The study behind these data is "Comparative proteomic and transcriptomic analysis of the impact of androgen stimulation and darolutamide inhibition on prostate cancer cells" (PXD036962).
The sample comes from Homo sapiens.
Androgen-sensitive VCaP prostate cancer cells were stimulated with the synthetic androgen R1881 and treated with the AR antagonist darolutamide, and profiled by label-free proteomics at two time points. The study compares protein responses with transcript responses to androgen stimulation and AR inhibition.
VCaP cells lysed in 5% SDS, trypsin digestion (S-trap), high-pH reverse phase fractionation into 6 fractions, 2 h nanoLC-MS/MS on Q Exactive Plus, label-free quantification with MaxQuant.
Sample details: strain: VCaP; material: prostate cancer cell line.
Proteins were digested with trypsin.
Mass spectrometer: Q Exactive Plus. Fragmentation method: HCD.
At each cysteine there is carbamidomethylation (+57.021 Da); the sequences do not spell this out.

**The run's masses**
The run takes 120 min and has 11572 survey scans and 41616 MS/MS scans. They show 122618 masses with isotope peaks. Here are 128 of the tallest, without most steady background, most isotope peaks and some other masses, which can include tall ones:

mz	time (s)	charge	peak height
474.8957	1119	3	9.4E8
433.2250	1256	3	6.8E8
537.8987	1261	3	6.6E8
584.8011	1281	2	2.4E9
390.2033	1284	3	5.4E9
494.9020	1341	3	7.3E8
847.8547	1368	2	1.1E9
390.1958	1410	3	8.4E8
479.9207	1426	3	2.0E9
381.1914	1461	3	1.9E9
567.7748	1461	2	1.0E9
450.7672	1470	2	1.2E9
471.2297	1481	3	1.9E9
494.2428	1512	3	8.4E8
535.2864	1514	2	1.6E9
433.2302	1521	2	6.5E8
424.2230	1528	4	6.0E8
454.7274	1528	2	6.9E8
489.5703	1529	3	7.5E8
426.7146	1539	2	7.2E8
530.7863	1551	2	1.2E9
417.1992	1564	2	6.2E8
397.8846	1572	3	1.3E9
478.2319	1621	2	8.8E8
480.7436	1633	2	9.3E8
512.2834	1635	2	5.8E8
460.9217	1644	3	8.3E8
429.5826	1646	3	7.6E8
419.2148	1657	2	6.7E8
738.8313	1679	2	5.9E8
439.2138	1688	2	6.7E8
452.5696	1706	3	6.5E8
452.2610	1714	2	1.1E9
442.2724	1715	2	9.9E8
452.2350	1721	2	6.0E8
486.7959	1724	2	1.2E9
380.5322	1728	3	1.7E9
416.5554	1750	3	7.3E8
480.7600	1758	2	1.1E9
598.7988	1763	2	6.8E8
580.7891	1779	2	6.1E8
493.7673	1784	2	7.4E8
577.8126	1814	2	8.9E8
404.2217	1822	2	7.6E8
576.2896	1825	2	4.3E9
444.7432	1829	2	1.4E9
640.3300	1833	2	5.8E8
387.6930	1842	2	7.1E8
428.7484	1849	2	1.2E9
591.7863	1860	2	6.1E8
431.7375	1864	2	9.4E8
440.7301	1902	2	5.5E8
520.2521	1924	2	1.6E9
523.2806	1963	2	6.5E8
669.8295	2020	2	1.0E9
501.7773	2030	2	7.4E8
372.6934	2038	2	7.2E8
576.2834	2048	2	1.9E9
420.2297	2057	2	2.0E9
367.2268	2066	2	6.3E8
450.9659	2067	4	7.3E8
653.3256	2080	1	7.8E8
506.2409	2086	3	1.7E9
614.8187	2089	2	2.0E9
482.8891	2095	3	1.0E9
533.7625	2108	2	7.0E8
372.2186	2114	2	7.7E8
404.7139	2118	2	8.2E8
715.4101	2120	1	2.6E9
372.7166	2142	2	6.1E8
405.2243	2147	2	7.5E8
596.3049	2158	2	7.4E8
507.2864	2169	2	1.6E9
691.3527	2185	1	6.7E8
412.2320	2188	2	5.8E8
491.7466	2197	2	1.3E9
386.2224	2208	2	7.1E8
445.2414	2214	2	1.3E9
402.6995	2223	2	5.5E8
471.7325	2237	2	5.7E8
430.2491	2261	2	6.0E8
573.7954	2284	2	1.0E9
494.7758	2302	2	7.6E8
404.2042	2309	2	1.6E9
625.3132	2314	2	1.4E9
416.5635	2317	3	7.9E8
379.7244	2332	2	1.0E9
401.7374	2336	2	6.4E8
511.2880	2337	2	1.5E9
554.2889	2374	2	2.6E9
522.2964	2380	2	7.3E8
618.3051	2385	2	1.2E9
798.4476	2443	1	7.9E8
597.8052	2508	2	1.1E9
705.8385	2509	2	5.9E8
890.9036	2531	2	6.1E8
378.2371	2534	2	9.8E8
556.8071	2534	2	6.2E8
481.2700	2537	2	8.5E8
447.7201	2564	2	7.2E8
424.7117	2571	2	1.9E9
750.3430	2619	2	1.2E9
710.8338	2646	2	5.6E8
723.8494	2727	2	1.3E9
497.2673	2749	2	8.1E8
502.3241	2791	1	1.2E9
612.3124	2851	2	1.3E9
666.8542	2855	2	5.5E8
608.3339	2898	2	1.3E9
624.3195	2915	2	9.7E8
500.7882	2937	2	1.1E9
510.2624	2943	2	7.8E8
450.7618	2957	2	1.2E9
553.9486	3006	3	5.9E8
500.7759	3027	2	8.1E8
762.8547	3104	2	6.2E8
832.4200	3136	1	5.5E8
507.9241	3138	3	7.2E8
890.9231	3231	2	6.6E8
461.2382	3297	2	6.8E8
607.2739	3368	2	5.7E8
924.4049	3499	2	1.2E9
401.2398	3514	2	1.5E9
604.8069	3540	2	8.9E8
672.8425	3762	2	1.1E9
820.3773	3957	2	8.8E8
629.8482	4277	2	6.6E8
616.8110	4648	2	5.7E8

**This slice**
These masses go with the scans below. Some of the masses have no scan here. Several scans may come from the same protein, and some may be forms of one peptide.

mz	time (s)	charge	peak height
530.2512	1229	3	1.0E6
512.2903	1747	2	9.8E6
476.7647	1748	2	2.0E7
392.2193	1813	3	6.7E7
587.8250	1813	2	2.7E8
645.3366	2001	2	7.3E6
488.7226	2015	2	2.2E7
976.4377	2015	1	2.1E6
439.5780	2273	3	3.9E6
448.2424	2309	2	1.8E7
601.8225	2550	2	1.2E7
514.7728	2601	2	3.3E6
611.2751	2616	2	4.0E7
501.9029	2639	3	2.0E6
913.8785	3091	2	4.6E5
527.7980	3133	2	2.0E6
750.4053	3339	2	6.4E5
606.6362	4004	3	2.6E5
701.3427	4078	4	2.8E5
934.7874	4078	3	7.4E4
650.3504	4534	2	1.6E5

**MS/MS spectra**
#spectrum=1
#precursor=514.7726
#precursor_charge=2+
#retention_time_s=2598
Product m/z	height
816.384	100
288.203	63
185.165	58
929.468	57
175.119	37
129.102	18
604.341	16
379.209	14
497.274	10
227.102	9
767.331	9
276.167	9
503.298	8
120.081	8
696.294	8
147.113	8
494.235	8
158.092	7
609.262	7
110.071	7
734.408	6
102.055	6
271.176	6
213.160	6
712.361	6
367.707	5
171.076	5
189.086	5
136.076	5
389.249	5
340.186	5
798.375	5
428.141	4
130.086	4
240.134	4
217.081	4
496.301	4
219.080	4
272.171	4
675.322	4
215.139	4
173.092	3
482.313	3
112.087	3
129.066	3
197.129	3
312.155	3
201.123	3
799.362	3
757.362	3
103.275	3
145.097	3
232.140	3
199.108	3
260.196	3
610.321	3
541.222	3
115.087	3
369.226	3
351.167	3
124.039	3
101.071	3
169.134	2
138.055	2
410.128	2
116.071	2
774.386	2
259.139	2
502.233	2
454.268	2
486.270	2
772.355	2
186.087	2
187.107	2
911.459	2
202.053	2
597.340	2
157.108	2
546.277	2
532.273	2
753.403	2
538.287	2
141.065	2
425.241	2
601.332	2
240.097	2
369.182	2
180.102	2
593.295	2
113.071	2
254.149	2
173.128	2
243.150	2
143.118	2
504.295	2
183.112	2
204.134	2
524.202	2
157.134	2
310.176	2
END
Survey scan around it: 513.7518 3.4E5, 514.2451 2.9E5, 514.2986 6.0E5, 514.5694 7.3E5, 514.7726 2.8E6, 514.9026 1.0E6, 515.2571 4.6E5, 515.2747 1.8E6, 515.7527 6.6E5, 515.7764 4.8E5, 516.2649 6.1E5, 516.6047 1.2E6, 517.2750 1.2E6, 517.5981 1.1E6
Fragment matches: 816.384: y7 | 185.165: a2 | 929.468: y8 | 175.119: y1 | 604.341: y5 | 276.167: y2 | 503.298: y4 | 158.092: y1-NH3 | 213.160: b2 | 189.086: internal-DT-CO | 389.249: y3 | 798.375: y7-H2O | 428.141: internal-D[-18.0106]DTN | 217.081: internal-DT | 215.139: internal-IT | 112.087: imm. R-NH3 | 197.129: internal-IT-H2O | 799.362: y7-NH3 | 259.139: y2-NH3 | 486.270: y4-NH3 | 911.459: y8-H2O | 157.108: y1-H2O | 310.176: b3
Top hit: VID[-18.0106]DTNITR
Probability correct: 65%
Other contenders: VIDD[-18.0106]TNITR - 25%

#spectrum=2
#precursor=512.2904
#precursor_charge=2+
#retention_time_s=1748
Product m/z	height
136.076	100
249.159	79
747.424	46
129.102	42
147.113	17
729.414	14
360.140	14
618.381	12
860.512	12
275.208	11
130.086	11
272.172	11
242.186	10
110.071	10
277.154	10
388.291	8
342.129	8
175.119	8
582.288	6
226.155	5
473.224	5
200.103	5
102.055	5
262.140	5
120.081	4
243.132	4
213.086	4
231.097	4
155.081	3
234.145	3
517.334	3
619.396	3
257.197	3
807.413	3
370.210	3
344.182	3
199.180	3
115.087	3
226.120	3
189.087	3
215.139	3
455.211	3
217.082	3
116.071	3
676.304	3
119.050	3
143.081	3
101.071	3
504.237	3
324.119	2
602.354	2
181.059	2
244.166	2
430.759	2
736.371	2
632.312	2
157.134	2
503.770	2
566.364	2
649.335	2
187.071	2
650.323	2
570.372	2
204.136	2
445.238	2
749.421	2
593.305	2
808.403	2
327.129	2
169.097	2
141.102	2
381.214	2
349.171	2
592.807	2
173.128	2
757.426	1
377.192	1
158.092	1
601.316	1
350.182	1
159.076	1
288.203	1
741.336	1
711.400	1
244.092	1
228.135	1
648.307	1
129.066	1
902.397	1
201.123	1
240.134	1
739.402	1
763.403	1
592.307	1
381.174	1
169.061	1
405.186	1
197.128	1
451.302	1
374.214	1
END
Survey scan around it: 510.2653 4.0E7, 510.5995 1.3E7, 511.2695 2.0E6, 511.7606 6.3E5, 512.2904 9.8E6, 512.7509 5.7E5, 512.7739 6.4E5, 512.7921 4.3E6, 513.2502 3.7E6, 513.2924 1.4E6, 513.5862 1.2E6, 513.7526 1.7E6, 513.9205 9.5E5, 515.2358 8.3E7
Fragment matches: 136.076: imm. Y | 249.159: a2 | 747.424: y6 | 129.102: y1-H2O | 147.113: y1 | 729.414: y6-H2O | 360.140: internal-ETE | 618.381: y5 | 860.512: y7 | 275.208: y2 | 130.086: y1-NH3 | 242.186: internal-LK | 277.154: b2 | 388.291: y3 | 342.129: internal-ETE-H2O | 473.224: internal-IETE | 102.055: imm. E | 243.132: internal-IE | 213.086: internal-ET-H2O | 231.097: internal-ET | 517.334: y4 | 257.197: y2-H2O | 344.182: internal-IET | 215.139: internal-IE-CO | 430.759: y7²⁺ | 374.214: y6²⁺
Top hit: YIETELKK
Probability correct: 99%

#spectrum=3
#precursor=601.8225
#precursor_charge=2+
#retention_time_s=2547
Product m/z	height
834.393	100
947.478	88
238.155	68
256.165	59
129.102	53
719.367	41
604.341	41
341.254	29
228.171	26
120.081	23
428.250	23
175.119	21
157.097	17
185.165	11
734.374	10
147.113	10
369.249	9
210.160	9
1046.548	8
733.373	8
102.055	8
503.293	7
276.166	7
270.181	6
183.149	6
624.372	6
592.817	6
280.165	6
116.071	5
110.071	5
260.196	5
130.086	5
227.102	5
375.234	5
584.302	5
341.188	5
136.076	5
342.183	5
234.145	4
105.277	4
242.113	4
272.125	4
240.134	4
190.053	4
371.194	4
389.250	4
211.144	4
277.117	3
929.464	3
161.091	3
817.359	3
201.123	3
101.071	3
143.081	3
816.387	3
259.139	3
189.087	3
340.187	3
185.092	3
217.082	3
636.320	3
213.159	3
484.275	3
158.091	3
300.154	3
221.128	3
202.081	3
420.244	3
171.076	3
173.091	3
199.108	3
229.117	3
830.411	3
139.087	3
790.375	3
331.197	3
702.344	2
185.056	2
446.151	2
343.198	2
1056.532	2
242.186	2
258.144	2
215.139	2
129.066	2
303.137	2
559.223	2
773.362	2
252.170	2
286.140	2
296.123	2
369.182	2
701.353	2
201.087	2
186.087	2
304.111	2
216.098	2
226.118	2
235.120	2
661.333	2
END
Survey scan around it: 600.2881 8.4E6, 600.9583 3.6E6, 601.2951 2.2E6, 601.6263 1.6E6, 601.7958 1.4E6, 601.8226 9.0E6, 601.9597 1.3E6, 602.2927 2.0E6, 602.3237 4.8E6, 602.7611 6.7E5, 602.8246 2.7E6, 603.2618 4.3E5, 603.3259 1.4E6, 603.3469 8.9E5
Fragment matches: 834.393: y7 | 947.478: y8 | 238.155: b2-H2O | 256.165: b2 | 129.102: a1 | 719.367: y6 | 604.341: y5 | 341.254: a3 | 228.171: a2 | 175.119: y1 | 185.165: internal-VI-CO | 369.249: b3 | 1046.548: y9 | 503.293: y4 | 276.166: y2 | 592.817: precursor-H2O²⁺ | 389.250: y3 | 929.464: y8-H2O | 201.123: internal-ID-CO | 816.387: y7-H2O | 259.139: y2-NH3 | 189.087: internal-DT-CO | 217.082: internal-DT | 213.159: internal-VI | 484.275: b4 | 158.091: y1-NH3 | 300.154: b5²⁺ | 229.117: internal-ID | 702.344: y6-NH3 | 446.151: internal-DDTN | 215.139: internal-IT | 701.353: y6-H2O | 216.098: internal-TN
Top hit: K[+27.9949]VIDDTNITR
Probability correct: 50%
Other contenders: [+27.9949]-KVIDDTNITR - 40%

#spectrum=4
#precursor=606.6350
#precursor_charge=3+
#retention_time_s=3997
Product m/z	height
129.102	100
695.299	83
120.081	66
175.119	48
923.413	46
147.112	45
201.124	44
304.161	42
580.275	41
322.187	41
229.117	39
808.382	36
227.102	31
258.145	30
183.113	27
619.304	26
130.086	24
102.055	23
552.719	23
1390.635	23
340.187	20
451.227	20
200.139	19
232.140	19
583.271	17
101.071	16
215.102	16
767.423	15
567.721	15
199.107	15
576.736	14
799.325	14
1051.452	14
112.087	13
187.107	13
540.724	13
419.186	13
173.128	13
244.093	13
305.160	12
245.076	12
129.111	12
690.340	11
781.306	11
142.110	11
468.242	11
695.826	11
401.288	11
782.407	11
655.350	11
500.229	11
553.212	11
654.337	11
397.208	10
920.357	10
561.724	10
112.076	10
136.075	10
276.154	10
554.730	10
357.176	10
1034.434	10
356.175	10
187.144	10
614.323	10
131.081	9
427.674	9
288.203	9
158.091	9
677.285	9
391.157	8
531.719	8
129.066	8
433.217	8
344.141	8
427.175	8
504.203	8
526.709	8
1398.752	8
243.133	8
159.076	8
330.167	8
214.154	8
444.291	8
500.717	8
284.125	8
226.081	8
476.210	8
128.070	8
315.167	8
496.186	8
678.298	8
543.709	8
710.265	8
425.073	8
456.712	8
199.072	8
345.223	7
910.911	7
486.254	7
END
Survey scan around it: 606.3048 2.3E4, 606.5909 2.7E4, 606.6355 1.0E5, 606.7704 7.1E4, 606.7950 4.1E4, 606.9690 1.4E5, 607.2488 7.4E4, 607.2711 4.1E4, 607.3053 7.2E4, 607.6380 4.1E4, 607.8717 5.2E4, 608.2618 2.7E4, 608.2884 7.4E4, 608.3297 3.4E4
Fragment matches: 695.299: y5 | 120.081: imm. F | 175.119: y1 | 923.413: y7 | 201.124: a2 | 580.275: y4 | 322.187: y2 | 229.117: b2 | 808.382: y6 | 102.055: imm. E | 1390.635: y11 | 340.187: internal-PEL | 451.227: y3 | 583.271: internal-PELQD | 101.071: imm. Q | 767.423: b7 | 1051.452: y8 | 112.087: imm. R-NH3 | 305.160: y2-NH3 | 468.242: internal-PELQ | 695.826: y11²⁺ | 654.337: b6 | 357.176: internal-LQD | 1034.434: y8-NH3 | 158.091: y1-NH3 | 677.285: y5-H2O | 433.217: y3-H2O | 315.167: internal-DAK
Top hit: LDAKPELQDLDEEFR
Probability correct: 99%

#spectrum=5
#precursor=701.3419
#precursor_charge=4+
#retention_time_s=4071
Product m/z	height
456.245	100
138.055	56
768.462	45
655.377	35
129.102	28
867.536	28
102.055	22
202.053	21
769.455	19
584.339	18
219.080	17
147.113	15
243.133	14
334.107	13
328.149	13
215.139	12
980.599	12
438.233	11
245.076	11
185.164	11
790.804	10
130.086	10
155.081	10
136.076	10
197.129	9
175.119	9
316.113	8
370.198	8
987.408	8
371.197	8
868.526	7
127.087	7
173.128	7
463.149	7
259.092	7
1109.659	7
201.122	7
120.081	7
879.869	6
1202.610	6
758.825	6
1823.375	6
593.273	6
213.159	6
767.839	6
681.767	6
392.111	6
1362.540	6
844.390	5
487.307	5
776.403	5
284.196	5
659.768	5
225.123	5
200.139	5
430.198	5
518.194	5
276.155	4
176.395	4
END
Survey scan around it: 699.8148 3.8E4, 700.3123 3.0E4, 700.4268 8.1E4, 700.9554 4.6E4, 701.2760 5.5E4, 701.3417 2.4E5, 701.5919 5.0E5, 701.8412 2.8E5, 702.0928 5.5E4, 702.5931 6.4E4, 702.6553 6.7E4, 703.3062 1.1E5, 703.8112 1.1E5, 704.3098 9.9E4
Fragment matches: 456.245: y4 | 768.462: y7 | 655.377: y6 | 129.102: y1-H2O | 867.536: y8 | 102.055: imm. E | 584.339: y5 | 219.080: b2 | 147.113: y1 | 243.133: internal-EI | 334.107: b3 | 215.139: internal-EI-CO | 438.233: y4-H2O | 245.076: internal-DE | 185.164: internal-IV-CO | 790.804: b14²⁺ | 130.086: y1-NH3 | 155.081: b2-CH4SO | 316.113: internal-EGE | 463.149: b4 | 259.092: internal-EE | 1109.659: y10 | 213.159: internal-IV | 392.111: internal-M[+15.9949]DE | 284.196: internal-VLA | 225.123: internal-EI-H2O | 200.139: internal-AK
Top hit: AM[+15.9949]DEMN[+0.9840]GKEIEGEEIEIVLAKPPDK
Probability correct: 90%

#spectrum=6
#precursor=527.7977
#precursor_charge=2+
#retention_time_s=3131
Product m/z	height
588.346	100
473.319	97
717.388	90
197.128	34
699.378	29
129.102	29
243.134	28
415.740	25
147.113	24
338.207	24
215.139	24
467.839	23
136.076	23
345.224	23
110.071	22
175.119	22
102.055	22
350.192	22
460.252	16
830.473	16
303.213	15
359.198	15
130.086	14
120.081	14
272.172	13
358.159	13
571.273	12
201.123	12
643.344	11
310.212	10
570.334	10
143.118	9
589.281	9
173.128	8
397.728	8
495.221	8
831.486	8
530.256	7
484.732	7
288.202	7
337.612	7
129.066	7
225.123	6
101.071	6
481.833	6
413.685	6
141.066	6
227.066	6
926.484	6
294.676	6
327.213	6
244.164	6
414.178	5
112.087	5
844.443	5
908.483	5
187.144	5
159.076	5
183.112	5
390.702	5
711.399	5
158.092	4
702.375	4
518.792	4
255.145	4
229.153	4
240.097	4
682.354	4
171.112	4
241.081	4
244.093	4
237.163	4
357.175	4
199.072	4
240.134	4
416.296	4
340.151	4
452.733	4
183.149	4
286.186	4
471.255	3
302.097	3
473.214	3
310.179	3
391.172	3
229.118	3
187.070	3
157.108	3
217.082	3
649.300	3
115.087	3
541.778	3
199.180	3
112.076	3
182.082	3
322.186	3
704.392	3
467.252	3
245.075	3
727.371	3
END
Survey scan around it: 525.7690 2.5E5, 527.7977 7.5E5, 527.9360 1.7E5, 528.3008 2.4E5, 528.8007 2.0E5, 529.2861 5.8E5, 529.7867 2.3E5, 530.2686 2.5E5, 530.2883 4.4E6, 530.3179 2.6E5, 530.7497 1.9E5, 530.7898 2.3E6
Fragment matches: 588.346: y5 | 473.319: y4 | 717.388: y6 | 197.128: a2 | 699.378: y6-H2O | 129.102: y1-H2O | 243.134: internal-LE | 415.740: y7²⁺ | 147.113: y1 | 338.207: b3 | 215.139: internal-LE-CO | 102.055: imm. E | 350.192: y6-H2O²⁺ | 830.473: y7 | 303.213: y2 | 359.198: y6²⁺ | 130.086: y1-NH3 | 358.159: internal-LED | 310.212: a3 | 570.334: y5-H2O | 143.118: internal-GI-CO | 225.123: b2 | 101.071: imm. Q | 227.066: internal-ED-H2O | 294.676: y5²⁺ | 327.213: internal-GIR | 112.087: imm. R-NH3 | 908.483: b8 | 518.792: precursor-H2O²⁺ | 171.112: internal-GI | 237.163: y4²⁺ | 416.296: y3 | 340.151: internal-LED-H2O | 286.186: y2-NH3 | 302.097: internal-EDG | 217.082: internal-ED-CO | 467.252: b4 | 245.075: internal-ED
Top hit: [-17.0265]-QLLEDGIRK
Probability correct: 99%

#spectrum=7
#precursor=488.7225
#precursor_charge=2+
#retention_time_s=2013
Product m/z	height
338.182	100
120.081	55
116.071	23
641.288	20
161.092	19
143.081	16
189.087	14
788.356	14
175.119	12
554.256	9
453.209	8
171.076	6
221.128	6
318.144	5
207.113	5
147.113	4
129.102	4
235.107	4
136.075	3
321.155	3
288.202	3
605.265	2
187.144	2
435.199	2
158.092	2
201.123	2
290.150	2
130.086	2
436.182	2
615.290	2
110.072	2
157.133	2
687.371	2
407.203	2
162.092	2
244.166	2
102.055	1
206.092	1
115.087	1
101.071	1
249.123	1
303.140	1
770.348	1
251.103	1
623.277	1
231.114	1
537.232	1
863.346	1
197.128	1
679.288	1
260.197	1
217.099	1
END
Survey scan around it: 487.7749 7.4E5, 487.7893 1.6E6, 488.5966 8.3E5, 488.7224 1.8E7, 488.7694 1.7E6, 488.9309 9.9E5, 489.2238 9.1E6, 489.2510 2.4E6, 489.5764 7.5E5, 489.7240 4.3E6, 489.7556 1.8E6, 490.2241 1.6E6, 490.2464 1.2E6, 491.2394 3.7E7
Fragment matches: 338.182: y2 | 120.081: imm. F | 641.288: y5 | 161.092: a2 | 189.087: b2 | 788.356: y6 | 175.119: y1 | 554.256: y4 | 453.209: y3 | 171.076: b2-H2O | 221.128: internal-TF-CO | 318.144: b3-H2O | 207.113: internal-FS-CO | 235.107: internal-FS | 136.075: imm. Y | 435.199: y3-H2O | 158.092: y1-NH3 | 436.182: y3-NH3 | 249.123: internal-TF | 770.348: y6-H2O | 623.277: y5-H2O | 231.114: internal-TF-H2O | 537.232: y4-NH3 | 217.099: internal-FS-H2O
Top hit: STFSTN[+0.9840]YR
Probability correct: 99%

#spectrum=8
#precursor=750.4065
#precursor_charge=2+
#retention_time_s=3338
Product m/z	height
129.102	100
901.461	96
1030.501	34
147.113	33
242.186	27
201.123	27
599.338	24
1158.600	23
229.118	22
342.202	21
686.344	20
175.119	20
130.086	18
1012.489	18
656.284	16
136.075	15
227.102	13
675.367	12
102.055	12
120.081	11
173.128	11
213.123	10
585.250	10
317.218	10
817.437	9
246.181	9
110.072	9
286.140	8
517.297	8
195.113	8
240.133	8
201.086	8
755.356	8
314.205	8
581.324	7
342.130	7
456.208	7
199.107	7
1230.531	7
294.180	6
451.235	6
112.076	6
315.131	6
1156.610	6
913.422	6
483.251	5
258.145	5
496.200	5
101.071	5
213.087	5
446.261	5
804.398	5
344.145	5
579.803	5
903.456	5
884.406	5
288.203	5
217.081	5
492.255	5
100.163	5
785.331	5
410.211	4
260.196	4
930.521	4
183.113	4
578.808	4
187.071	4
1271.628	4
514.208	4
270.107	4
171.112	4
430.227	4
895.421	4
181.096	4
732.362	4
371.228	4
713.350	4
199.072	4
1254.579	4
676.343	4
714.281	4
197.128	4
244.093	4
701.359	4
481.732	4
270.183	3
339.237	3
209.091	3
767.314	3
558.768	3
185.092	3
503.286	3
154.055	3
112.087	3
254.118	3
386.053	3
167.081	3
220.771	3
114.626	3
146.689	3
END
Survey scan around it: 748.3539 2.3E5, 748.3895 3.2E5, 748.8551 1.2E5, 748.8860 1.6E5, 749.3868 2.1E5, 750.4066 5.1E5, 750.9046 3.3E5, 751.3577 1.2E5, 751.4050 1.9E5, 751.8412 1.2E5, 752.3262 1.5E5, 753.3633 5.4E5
Fragment matches: 129.102: y1-H2O | 901.461: y9 | 1030.501: y10 | 147.113: y1 | 242.186: internal-IK | 201.123: a2 | 599.338: b5 | 1158.600: y11 | 229.118: b2 | 342.202: b3 | 130.086: y1-NH3 | 1012.489: y10-H2O | 227.102: internal-EP | 675.367: y7 | 102.055: imm. E | 585.250: internal-PESAAE | 317.218: y3 | 246.181: y2 | 517.297: y5 | 240.133: internal-KE-H2O | 201.086: internal-AE | 314.205: a3 | 581.324: b5-H2O | 456.208: internal-PESAA | 199.107: internal-EP-CO | 451.235: y9²⁺ | 483.251: b9-H2O²⁺ | 258.145: internal-KE | 446.261: y4 | 579.803: y11²⁺ | 217.081: internal-ES | 492.255: b9²⁺ | 171.112: internal-AV | 371.228: internal-IKE | 199.072: internal-ES-H2O | 209.091: internal-EP-H2O
Top hit: [+27.9949]-SIIKEPESAAEAVK
Probability correct: 85%
Other contenders: none of these - 15%

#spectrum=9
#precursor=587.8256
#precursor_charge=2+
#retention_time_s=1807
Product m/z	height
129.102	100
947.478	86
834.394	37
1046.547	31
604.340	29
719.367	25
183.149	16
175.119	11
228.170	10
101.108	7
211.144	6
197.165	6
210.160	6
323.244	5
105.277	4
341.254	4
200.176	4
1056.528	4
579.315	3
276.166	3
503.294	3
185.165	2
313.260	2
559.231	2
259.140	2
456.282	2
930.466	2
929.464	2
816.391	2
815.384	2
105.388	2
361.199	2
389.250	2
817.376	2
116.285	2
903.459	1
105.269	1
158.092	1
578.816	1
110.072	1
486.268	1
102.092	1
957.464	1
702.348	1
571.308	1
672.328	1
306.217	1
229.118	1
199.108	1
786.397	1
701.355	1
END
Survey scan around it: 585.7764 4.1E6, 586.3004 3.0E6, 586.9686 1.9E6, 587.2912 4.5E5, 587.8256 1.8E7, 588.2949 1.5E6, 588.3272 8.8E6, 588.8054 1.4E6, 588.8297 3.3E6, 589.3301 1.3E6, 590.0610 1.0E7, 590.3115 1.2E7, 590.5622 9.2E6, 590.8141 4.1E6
Fragment matches: 947.478: y8 | 834.394: y7 | 1046.547: y9 | 604.340: y5 | 719.367: y6 | 175.119: y1 | 228.170: b2 | 101.108: a1 | 211.144: b2-NH3 | 210.160: b2-H2O | 323.244: b3-H2O | 341.254: b3 | 200.176: a2 | 579.315: precursor-NH3²⁺ | 276.166: y2 | 503.294: y4 | 313.260: a3 | 259.140: y2-NH3 | 456.282: b4 | 930.466: y8-H2O iso1 | 929.464: y8-H2O | 816.391: y7-H2O | 389.250: y3 | 158.092: y1-NH3 | 578.816: precursor-H2O²⁺ | 486.268: y4-NH3 | 702.348: y6-NH3 | 571.308: b5 | 229.118: internal-ID | 786.397: b7 | 701.355: y6-H2O
Top hit: KVIDDTNITR
Probability correct: 99%

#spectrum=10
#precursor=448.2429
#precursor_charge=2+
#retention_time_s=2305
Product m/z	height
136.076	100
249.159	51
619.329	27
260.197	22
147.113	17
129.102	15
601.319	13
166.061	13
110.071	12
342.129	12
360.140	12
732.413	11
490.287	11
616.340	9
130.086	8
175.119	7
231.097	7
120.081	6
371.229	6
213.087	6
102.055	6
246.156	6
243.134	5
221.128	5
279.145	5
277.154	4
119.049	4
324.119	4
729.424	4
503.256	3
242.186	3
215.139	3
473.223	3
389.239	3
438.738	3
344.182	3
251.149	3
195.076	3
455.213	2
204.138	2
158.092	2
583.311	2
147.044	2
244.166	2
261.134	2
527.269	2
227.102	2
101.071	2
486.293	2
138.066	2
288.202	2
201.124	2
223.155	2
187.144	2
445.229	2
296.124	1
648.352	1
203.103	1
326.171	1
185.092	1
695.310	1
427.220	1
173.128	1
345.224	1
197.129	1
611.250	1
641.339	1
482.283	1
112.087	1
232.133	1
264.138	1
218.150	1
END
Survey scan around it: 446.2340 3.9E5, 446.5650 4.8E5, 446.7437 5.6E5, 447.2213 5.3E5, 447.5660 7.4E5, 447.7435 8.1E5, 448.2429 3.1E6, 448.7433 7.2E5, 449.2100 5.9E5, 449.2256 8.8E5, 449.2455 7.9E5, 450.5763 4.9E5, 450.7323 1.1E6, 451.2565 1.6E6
Compared with scan 2, the neutral mass is about 128.09 Da lighter. Recurring here: scan 2's b2 and y1. Moved by the same mass: scan 2's y3 to 260.197 (y2 here), y4 to 389.239 (y3 here), y5 to 490.287 (y4 here), y6 to 619.329 (y5 here), y7 to 732.413 (y6 here).
Fragment matches: 136.076: imm. Y | 249.159: a2 | 619.329: y5 | 260.197: y2 | 147.113: y1 | 129.102: y1-H2O | 601.319: y5-H2O | 342.129: internal-ETE-H2O | 360.140: internal-ETE | 732.413: y6 | 490.287: y4 | 130.086: y1-NH3 | 231.097: internal-ET | 371.229: y3-H2O | 213.087: internal-ET-H2O | 102.055: imm. E | 243.134: internal-IE | 277.154: b2 | 242.186: y2-H2O | 215.139: internal-IE-CO | 473.223: internal-IETE | 389.239: y3 | 344.182: internal-IET | 203.103: internal-ET-CO | 326.171: internal-IET-H2O
Top hit: YIETELK
Probability correct: 99%

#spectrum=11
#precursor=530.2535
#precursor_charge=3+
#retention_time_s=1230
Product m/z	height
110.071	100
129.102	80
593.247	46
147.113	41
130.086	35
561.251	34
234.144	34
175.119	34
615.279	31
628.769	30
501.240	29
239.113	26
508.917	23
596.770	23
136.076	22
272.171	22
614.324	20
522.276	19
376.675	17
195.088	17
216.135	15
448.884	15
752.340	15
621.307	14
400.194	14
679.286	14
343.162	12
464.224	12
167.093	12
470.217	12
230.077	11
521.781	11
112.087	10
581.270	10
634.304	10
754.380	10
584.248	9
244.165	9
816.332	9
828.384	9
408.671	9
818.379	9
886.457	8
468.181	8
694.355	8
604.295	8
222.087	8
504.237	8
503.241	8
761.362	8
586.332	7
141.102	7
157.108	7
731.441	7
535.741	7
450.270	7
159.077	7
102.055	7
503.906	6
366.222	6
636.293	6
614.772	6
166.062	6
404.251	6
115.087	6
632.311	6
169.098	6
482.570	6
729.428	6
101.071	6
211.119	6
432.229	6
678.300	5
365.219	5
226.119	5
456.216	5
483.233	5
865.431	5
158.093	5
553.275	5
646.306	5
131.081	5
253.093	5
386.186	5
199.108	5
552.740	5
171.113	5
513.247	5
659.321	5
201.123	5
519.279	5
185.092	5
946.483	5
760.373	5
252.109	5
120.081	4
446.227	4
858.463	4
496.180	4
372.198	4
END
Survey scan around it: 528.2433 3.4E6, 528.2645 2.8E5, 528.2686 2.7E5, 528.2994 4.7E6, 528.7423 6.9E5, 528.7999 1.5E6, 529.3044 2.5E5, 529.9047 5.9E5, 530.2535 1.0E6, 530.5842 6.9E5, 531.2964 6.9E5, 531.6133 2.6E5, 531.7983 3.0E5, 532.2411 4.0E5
Fragment matches: 110.071: imm. H | 129.102: y1-H2O | 593.247: b10²⁺ | 147.113: y1 | 130.086: y1-NH3 | 234.144: y2 | 628.769: b11²⁺ | 501.240: b4 | 508.917: precursor-CH4SO³⁺ | 614.324: b5 | 216.135: y2-H2O | 400.194: b3 | 112.087: imm. R-NH3 | 634.304: y6 | 754.380: b7-CH4SO | 584.248: b10-H2O²⁺ | 828.384: y8 | 818.379: b7 | 761.362: b6 | 586.332: a5 | 535.741: b9²⁺ | 404.251: y4 | 101.071: imm. Q | 678.300: b12²⁺ | 483.233: b4-H2O | 386.186: y7²⁺ | 519.279: y5 | 372.198: a3
Top hit: RQDTLM[+15.9949]GHDDAVSK
Probability correct: 99%

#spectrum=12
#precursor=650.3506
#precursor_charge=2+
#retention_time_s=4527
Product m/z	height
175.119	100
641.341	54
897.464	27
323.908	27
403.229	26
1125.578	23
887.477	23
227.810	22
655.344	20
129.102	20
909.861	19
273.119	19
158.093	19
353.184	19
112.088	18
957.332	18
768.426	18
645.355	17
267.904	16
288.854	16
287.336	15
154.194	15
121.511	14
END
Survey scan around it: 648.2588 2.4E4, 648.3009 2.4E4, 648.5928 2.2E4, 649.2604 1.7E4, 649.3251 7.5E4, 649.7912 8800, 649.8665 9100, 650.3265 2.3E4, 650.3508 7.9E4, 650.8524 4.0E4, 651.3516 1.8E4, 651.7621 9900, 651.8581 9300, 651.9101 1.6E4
Fragment matches: 175.119: y1 | 641.341: precursor-H2O²⁺ | 897.464: b7 | 403.229: y3 | 1125.578: b9 | 887.477: y7 | 655.344: b5 | 273.119: y2-NH3 | 158.093: y1-NH3 | 112.088: imm. R-NH3 | 768.426: b6 | 645.355: y5
Top hit: [+27.9949]-VRELELELDR
Probability correct: 80%
Other contenders: none of these - 20%

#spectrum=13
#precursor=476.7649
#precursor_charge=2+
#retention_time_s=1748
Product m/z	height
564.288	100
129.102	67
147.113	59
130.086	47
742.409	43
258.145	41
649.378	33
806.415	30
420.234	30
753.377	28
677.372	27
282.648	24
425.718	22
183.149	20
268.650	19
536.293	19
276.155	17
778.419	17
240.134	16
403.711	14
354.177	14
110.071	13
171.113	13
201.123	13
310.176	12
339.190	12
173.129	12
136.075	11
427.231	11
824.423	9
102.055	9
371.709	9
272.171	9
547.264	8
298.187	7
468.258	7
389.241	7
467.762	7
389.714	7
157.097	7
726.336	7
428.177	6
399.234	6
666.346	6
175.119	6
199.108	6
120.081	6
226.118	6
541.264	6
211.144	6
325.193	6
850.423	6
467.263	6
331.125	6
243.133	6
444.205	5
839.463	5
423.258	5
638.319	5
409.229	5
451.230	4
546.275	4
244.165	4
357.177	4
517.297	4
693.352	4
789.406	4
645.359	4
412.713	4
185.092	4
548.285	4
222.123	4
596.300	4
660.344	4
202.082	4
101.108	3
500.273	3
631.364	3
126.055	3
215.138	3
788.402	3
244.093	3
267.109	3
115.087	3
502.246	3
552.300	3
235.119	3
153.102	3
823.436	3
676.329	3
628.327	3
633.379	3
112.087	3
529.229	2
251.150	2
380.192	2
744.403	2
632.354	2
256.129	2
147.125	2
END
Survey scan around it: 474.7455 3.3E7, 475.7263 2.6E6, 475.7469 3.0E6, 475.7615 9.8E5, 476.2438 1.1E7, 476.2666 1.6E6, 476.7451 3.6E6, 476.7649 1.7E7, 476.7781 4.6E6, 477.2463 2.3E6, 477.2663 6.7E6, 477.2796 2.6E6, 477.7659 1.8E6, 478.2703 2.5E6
Fragment matches: 564.288: b4 | 129.102: y1-H2O | 147.113: y1 | 130.086: y1-NH3 | 258.145: y2-H2O | 649.378: a5 | 806.415: b6 | 677.372: b5 | 282.648: b4²⁺ | 536.293: a4 | 276.155: y2 | 778.419: a6 | 403.711: b6²⁺ | 110.071: imm. H | 339.190: b5²⁺ | 427.231: b3 | 102.055: imm. E | 547.264: b4-NH3 | 298.187: b2 | 389.241: y3 | 467.762: precursor-H2O²⁺ | 399.234: a3 | 243.133: internal-LE | 638.319: y5-NH3 | 546.275: b4-H2O | 660.344: b5-NH3 | 101.108: imm. K | 215.138: internal-LE-CO | 788.402: b6-H2O | 267.109: internal-EH | 112.087: imm. R-NH3 | 251.150: internal-HL | 380.192: internal-EHL
Top hit: [+27.9949]-IREHLEK
Probability correct: 45%
Other contenders: [+27.9949]-LREHIEK - 25%; none of these - 30%

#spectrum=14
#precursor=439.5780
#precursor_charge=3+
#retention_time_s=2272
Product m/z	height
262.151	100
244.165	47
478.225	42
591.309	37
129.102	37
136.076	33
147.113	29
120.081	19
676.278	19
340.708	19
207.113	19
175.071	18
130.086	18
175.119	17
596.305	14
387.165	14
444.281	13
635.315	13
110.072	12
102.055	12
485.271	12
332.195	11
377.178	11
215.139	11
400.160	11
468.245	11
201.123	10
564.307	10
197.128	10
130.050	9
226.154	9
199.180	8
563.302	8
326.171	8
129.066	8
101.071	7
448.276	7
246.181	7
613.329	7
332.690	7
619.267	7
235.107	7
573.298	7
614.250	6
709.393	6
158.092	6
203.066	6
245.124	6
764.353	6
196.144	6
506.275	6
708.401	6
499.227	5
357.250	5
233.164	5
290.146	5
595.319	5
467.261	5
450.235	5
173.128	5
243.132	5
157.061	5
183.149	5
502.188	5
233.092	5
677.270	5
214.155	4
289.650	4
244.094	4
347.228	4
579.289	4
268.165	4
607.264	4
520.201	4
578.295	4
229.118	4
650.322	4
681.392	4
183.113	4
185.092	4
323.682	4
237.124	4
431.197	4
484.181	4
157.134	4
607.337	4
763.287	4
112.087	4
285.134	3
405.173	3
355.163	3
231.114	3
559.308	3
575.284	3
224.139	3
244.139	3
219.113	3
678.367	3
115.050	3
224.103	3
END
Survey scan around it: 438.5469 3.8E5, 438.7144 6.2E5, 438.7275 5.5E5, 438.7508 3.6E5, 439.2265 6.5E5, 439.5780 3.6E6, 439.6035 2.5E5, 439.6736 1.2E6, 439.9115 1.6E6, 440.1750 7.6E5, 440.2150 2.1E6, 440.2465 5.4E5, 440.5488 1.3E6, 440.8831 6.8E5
Fragment matches: 262.151: y2 | 478.225: y4 | 591.309: y5 | 175.119: y1 | 596.305: b5-NH3 | 485.271: b4 | 377.178: y3 | 468.245: b4-NH3 | 101.071: a1 | 613.329: b5 | 573.298: y5-H2O | 709.393: b6-NH3 | 158.092: y1-NH3 | 245.124: y2-NH3 | 708.401: b6-H2O | 595.319: b5-H2O | 467.261: b4-H2O | 214.155: a2 | 112.087: imm. R-NH3 | 224.139: b2-H2O | 244.139: y2-H2O
Top hit: QIKDQILTDSR
Probability correct: 99%

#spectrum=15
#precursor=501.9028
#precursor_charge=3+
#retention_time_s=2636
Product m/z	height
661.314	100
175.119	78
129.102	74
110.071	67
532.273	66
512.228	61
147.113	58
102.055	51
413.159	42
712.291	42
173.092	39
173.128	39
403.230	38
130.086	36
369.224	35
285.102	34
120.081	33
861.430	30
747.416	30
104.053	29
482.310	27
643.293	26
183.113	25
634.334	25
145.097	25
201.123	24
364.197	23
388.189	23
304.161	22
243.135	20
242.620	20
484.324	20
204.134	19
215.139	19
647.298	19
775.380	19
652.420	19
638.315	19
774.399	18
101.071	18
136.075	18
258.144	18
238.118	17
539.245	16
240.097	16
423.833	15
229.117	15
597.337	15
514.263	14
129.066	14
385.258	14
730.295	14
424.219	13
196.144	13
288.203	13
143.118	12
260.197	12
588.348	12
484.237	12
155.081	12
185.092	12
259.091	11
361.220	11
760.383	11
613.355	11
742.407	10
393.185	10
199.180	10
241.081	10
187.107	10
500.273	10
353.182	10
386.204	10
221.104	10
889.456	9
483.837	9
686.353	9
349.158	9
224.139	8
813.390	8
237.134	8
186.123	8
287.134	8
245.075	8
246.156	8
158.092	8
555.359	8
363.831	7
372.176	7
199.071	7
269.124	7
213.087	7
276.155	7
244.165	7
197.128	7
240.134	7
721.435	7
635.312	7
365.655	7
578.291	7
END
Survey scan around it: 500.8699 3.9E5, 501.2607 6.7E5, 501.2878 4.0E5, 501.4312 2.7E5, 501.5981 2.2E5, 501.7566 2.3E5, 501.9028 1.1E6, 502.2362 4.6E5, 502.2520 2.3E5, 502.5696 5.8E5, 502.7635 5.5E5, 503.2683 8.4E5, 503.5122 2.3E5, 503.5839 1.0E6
Fragment matches: 661.314: y5 | 175.119: y1 | 110.071: imm. H | 532.273: y4 | 512.228: b4 | 102.055: imm. E | 413.159: b3 | 712.291: b6-H2O | 403.230: y3 | 285.102: b2 | 861.430: y7 | 104.053: imm. M | 304.161: y2 | 774.399: y6 | 101.071: imm. Q | 514.263: y4-H2O | 730.295: b6 | 484.237: a4 | 386.204: y3-NH3 | 221.104: b2-CH4SO | 287.134: y2-NH3 | 158.092: y1-NH3 | 372.176: internal-IEE | 365.655: b6²⁺
Top hit: M[+15.9949]HQVMSIEEVER
Probability correct: 99%

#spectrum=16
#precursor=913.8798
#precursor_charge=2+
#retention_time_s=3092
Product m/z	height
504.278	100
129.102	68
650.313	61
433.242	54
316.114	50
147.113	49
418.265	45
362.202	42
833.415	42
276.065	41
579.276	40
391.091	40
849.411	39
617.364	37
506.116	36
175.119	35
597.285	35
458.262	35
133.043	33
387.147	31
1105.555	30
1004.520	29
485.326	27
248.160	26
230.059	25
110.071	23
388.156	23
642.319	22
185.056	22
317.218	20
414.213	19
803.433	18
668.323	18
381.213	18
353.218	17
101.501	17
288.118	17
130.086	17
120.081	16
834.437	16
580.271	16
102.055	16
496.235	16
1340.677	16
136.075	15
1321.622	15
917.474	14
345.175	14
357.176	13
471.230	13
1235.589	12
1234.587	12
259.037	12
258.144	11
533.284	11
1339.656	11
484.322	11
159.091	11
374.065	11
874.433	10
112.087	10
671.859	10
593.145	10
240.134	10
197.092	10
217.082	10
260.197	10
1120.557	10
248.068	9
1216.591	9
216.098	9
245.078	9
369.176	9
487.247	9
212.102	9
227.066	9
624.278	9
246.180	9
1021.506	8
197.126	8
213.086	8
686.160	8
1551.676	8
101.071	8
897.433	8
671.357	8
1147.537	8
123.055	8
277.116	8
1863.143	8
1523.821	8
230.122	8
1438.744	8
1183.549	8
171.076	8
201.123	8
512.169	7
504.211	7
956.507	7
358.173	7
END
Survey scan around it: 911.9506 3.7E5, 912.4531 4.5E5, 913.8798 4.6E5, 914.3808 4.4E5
Fragment matches: 504.278: y5 | 129.102: y1-H2O | 433.242: y4 | 147.113: y1 | 362.202: y3 | 276.065: b2 | 391.091: b3 | 617.364: y6 | 506.116: b4 | 133.043: a1 | 1105.555: y10 | 1004.520: y9 | 248.160: y2 | 414.213: internal-NWI | 803.433: y7 | 130.086: y1-NH3 | 102.055: imm. E | 1321.622: y12 | 917.474: y8 | 345.175: y3-NH3 | 1235.589: y11 iso1 | 1234.587: y11 | 159.091: imm. W | 593.145: b5 | 248.068: a2 | 1216.591: y11-H2O | 487.247: y5-NH3 | 1551.676: y14 | 358.173: internal-AANT
Top hit: CDDDSETSNWIAANTK
Probability correct: 99%

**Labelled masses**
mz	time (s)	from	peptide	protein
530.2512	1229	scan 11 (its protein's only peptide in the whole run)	RQDTLM[+15.9949]GHDDAVSK	NSMAF (rests on one peptide)
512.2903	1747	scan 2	YIETELKK	C9orf78
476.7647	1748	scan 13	[+27.9949]-IREHLEK (only a guess)	KRT18 (or a close relative), if the peptide is right
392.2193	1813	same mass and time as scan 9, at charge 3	KVIDDTNITR	KRT18 (or a close relative)
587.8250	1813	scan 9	KVIDDTNITR	KRT18 (or a close relative)
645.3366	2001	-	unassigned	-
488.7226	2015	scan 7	STFSTN[+0.9840]YR	KRT18 (or a close relative)
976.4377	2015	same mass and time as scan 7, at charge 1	STFSTN[+0.9840]YR	KRT18 (or a close relative)
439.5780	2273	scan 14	QIKDQILTDSR	WASHC5
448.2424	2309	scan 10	YIETELK	C9orf78
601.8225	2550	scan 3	K[+27.9949]VIDDTNITR (site uncertain)	KRT18 (or a close relative)
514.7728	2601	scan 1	VID[-18.0106]DTNITR (site uncertain)	KRT18 (or a close relative)
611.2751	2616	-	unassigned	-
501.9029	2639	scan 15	M[+15.9949]HQVMSIEEVER	CHMP6
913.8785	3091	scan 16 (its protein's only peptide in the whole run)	CDDDSETSNWIAANTK	ARIH1 (rests on one peptide)
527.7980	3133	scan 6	[-17.0265]-QLLEDGIRK	WASHC5
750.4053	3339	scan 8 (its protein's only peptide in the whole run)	[+27.9949]-SIIKEPESAAEAVK	CLPX (rests on one peptide)
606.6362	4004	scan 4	LDAKPELQDLDEEFR	WASHC5
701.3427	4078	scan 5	AM[+15.9949]DEMN[+0.9840]GKEIEGEEIEIVLAKPPDK	HNRNPR
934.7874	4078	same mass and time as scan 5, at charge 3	AM[+15.9949]DEMN[+0.9840]GKEIEGEEIEIVLAKPPDK	HNRNPR
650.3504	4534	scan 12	[+27.9949]-VRELELELDR (uncertain)	HEXIM1, if the peptide is right

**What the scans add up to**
- Scans 1, 3, 7 and 9: 3 peptides of Keratin, type I cytoskeletal 18 (KRT18, P05783). These scans cover residues 7-14 and 187-196 of its 430 residues. Scan 13 may belong here too.
- Scans 2 and 10: 2 peptides of Splicing factor C9orf78 (C9orf78, Q9NZ63). These scans cover residues 118-125 of its 289 residues.
- Scans 4, 6 and 14: 3 peptides of WASH complex subunit 5 (WASHC5, Q12768). These scans cover residues 71-85, 394-404 and 704-712 of its 1159 residues.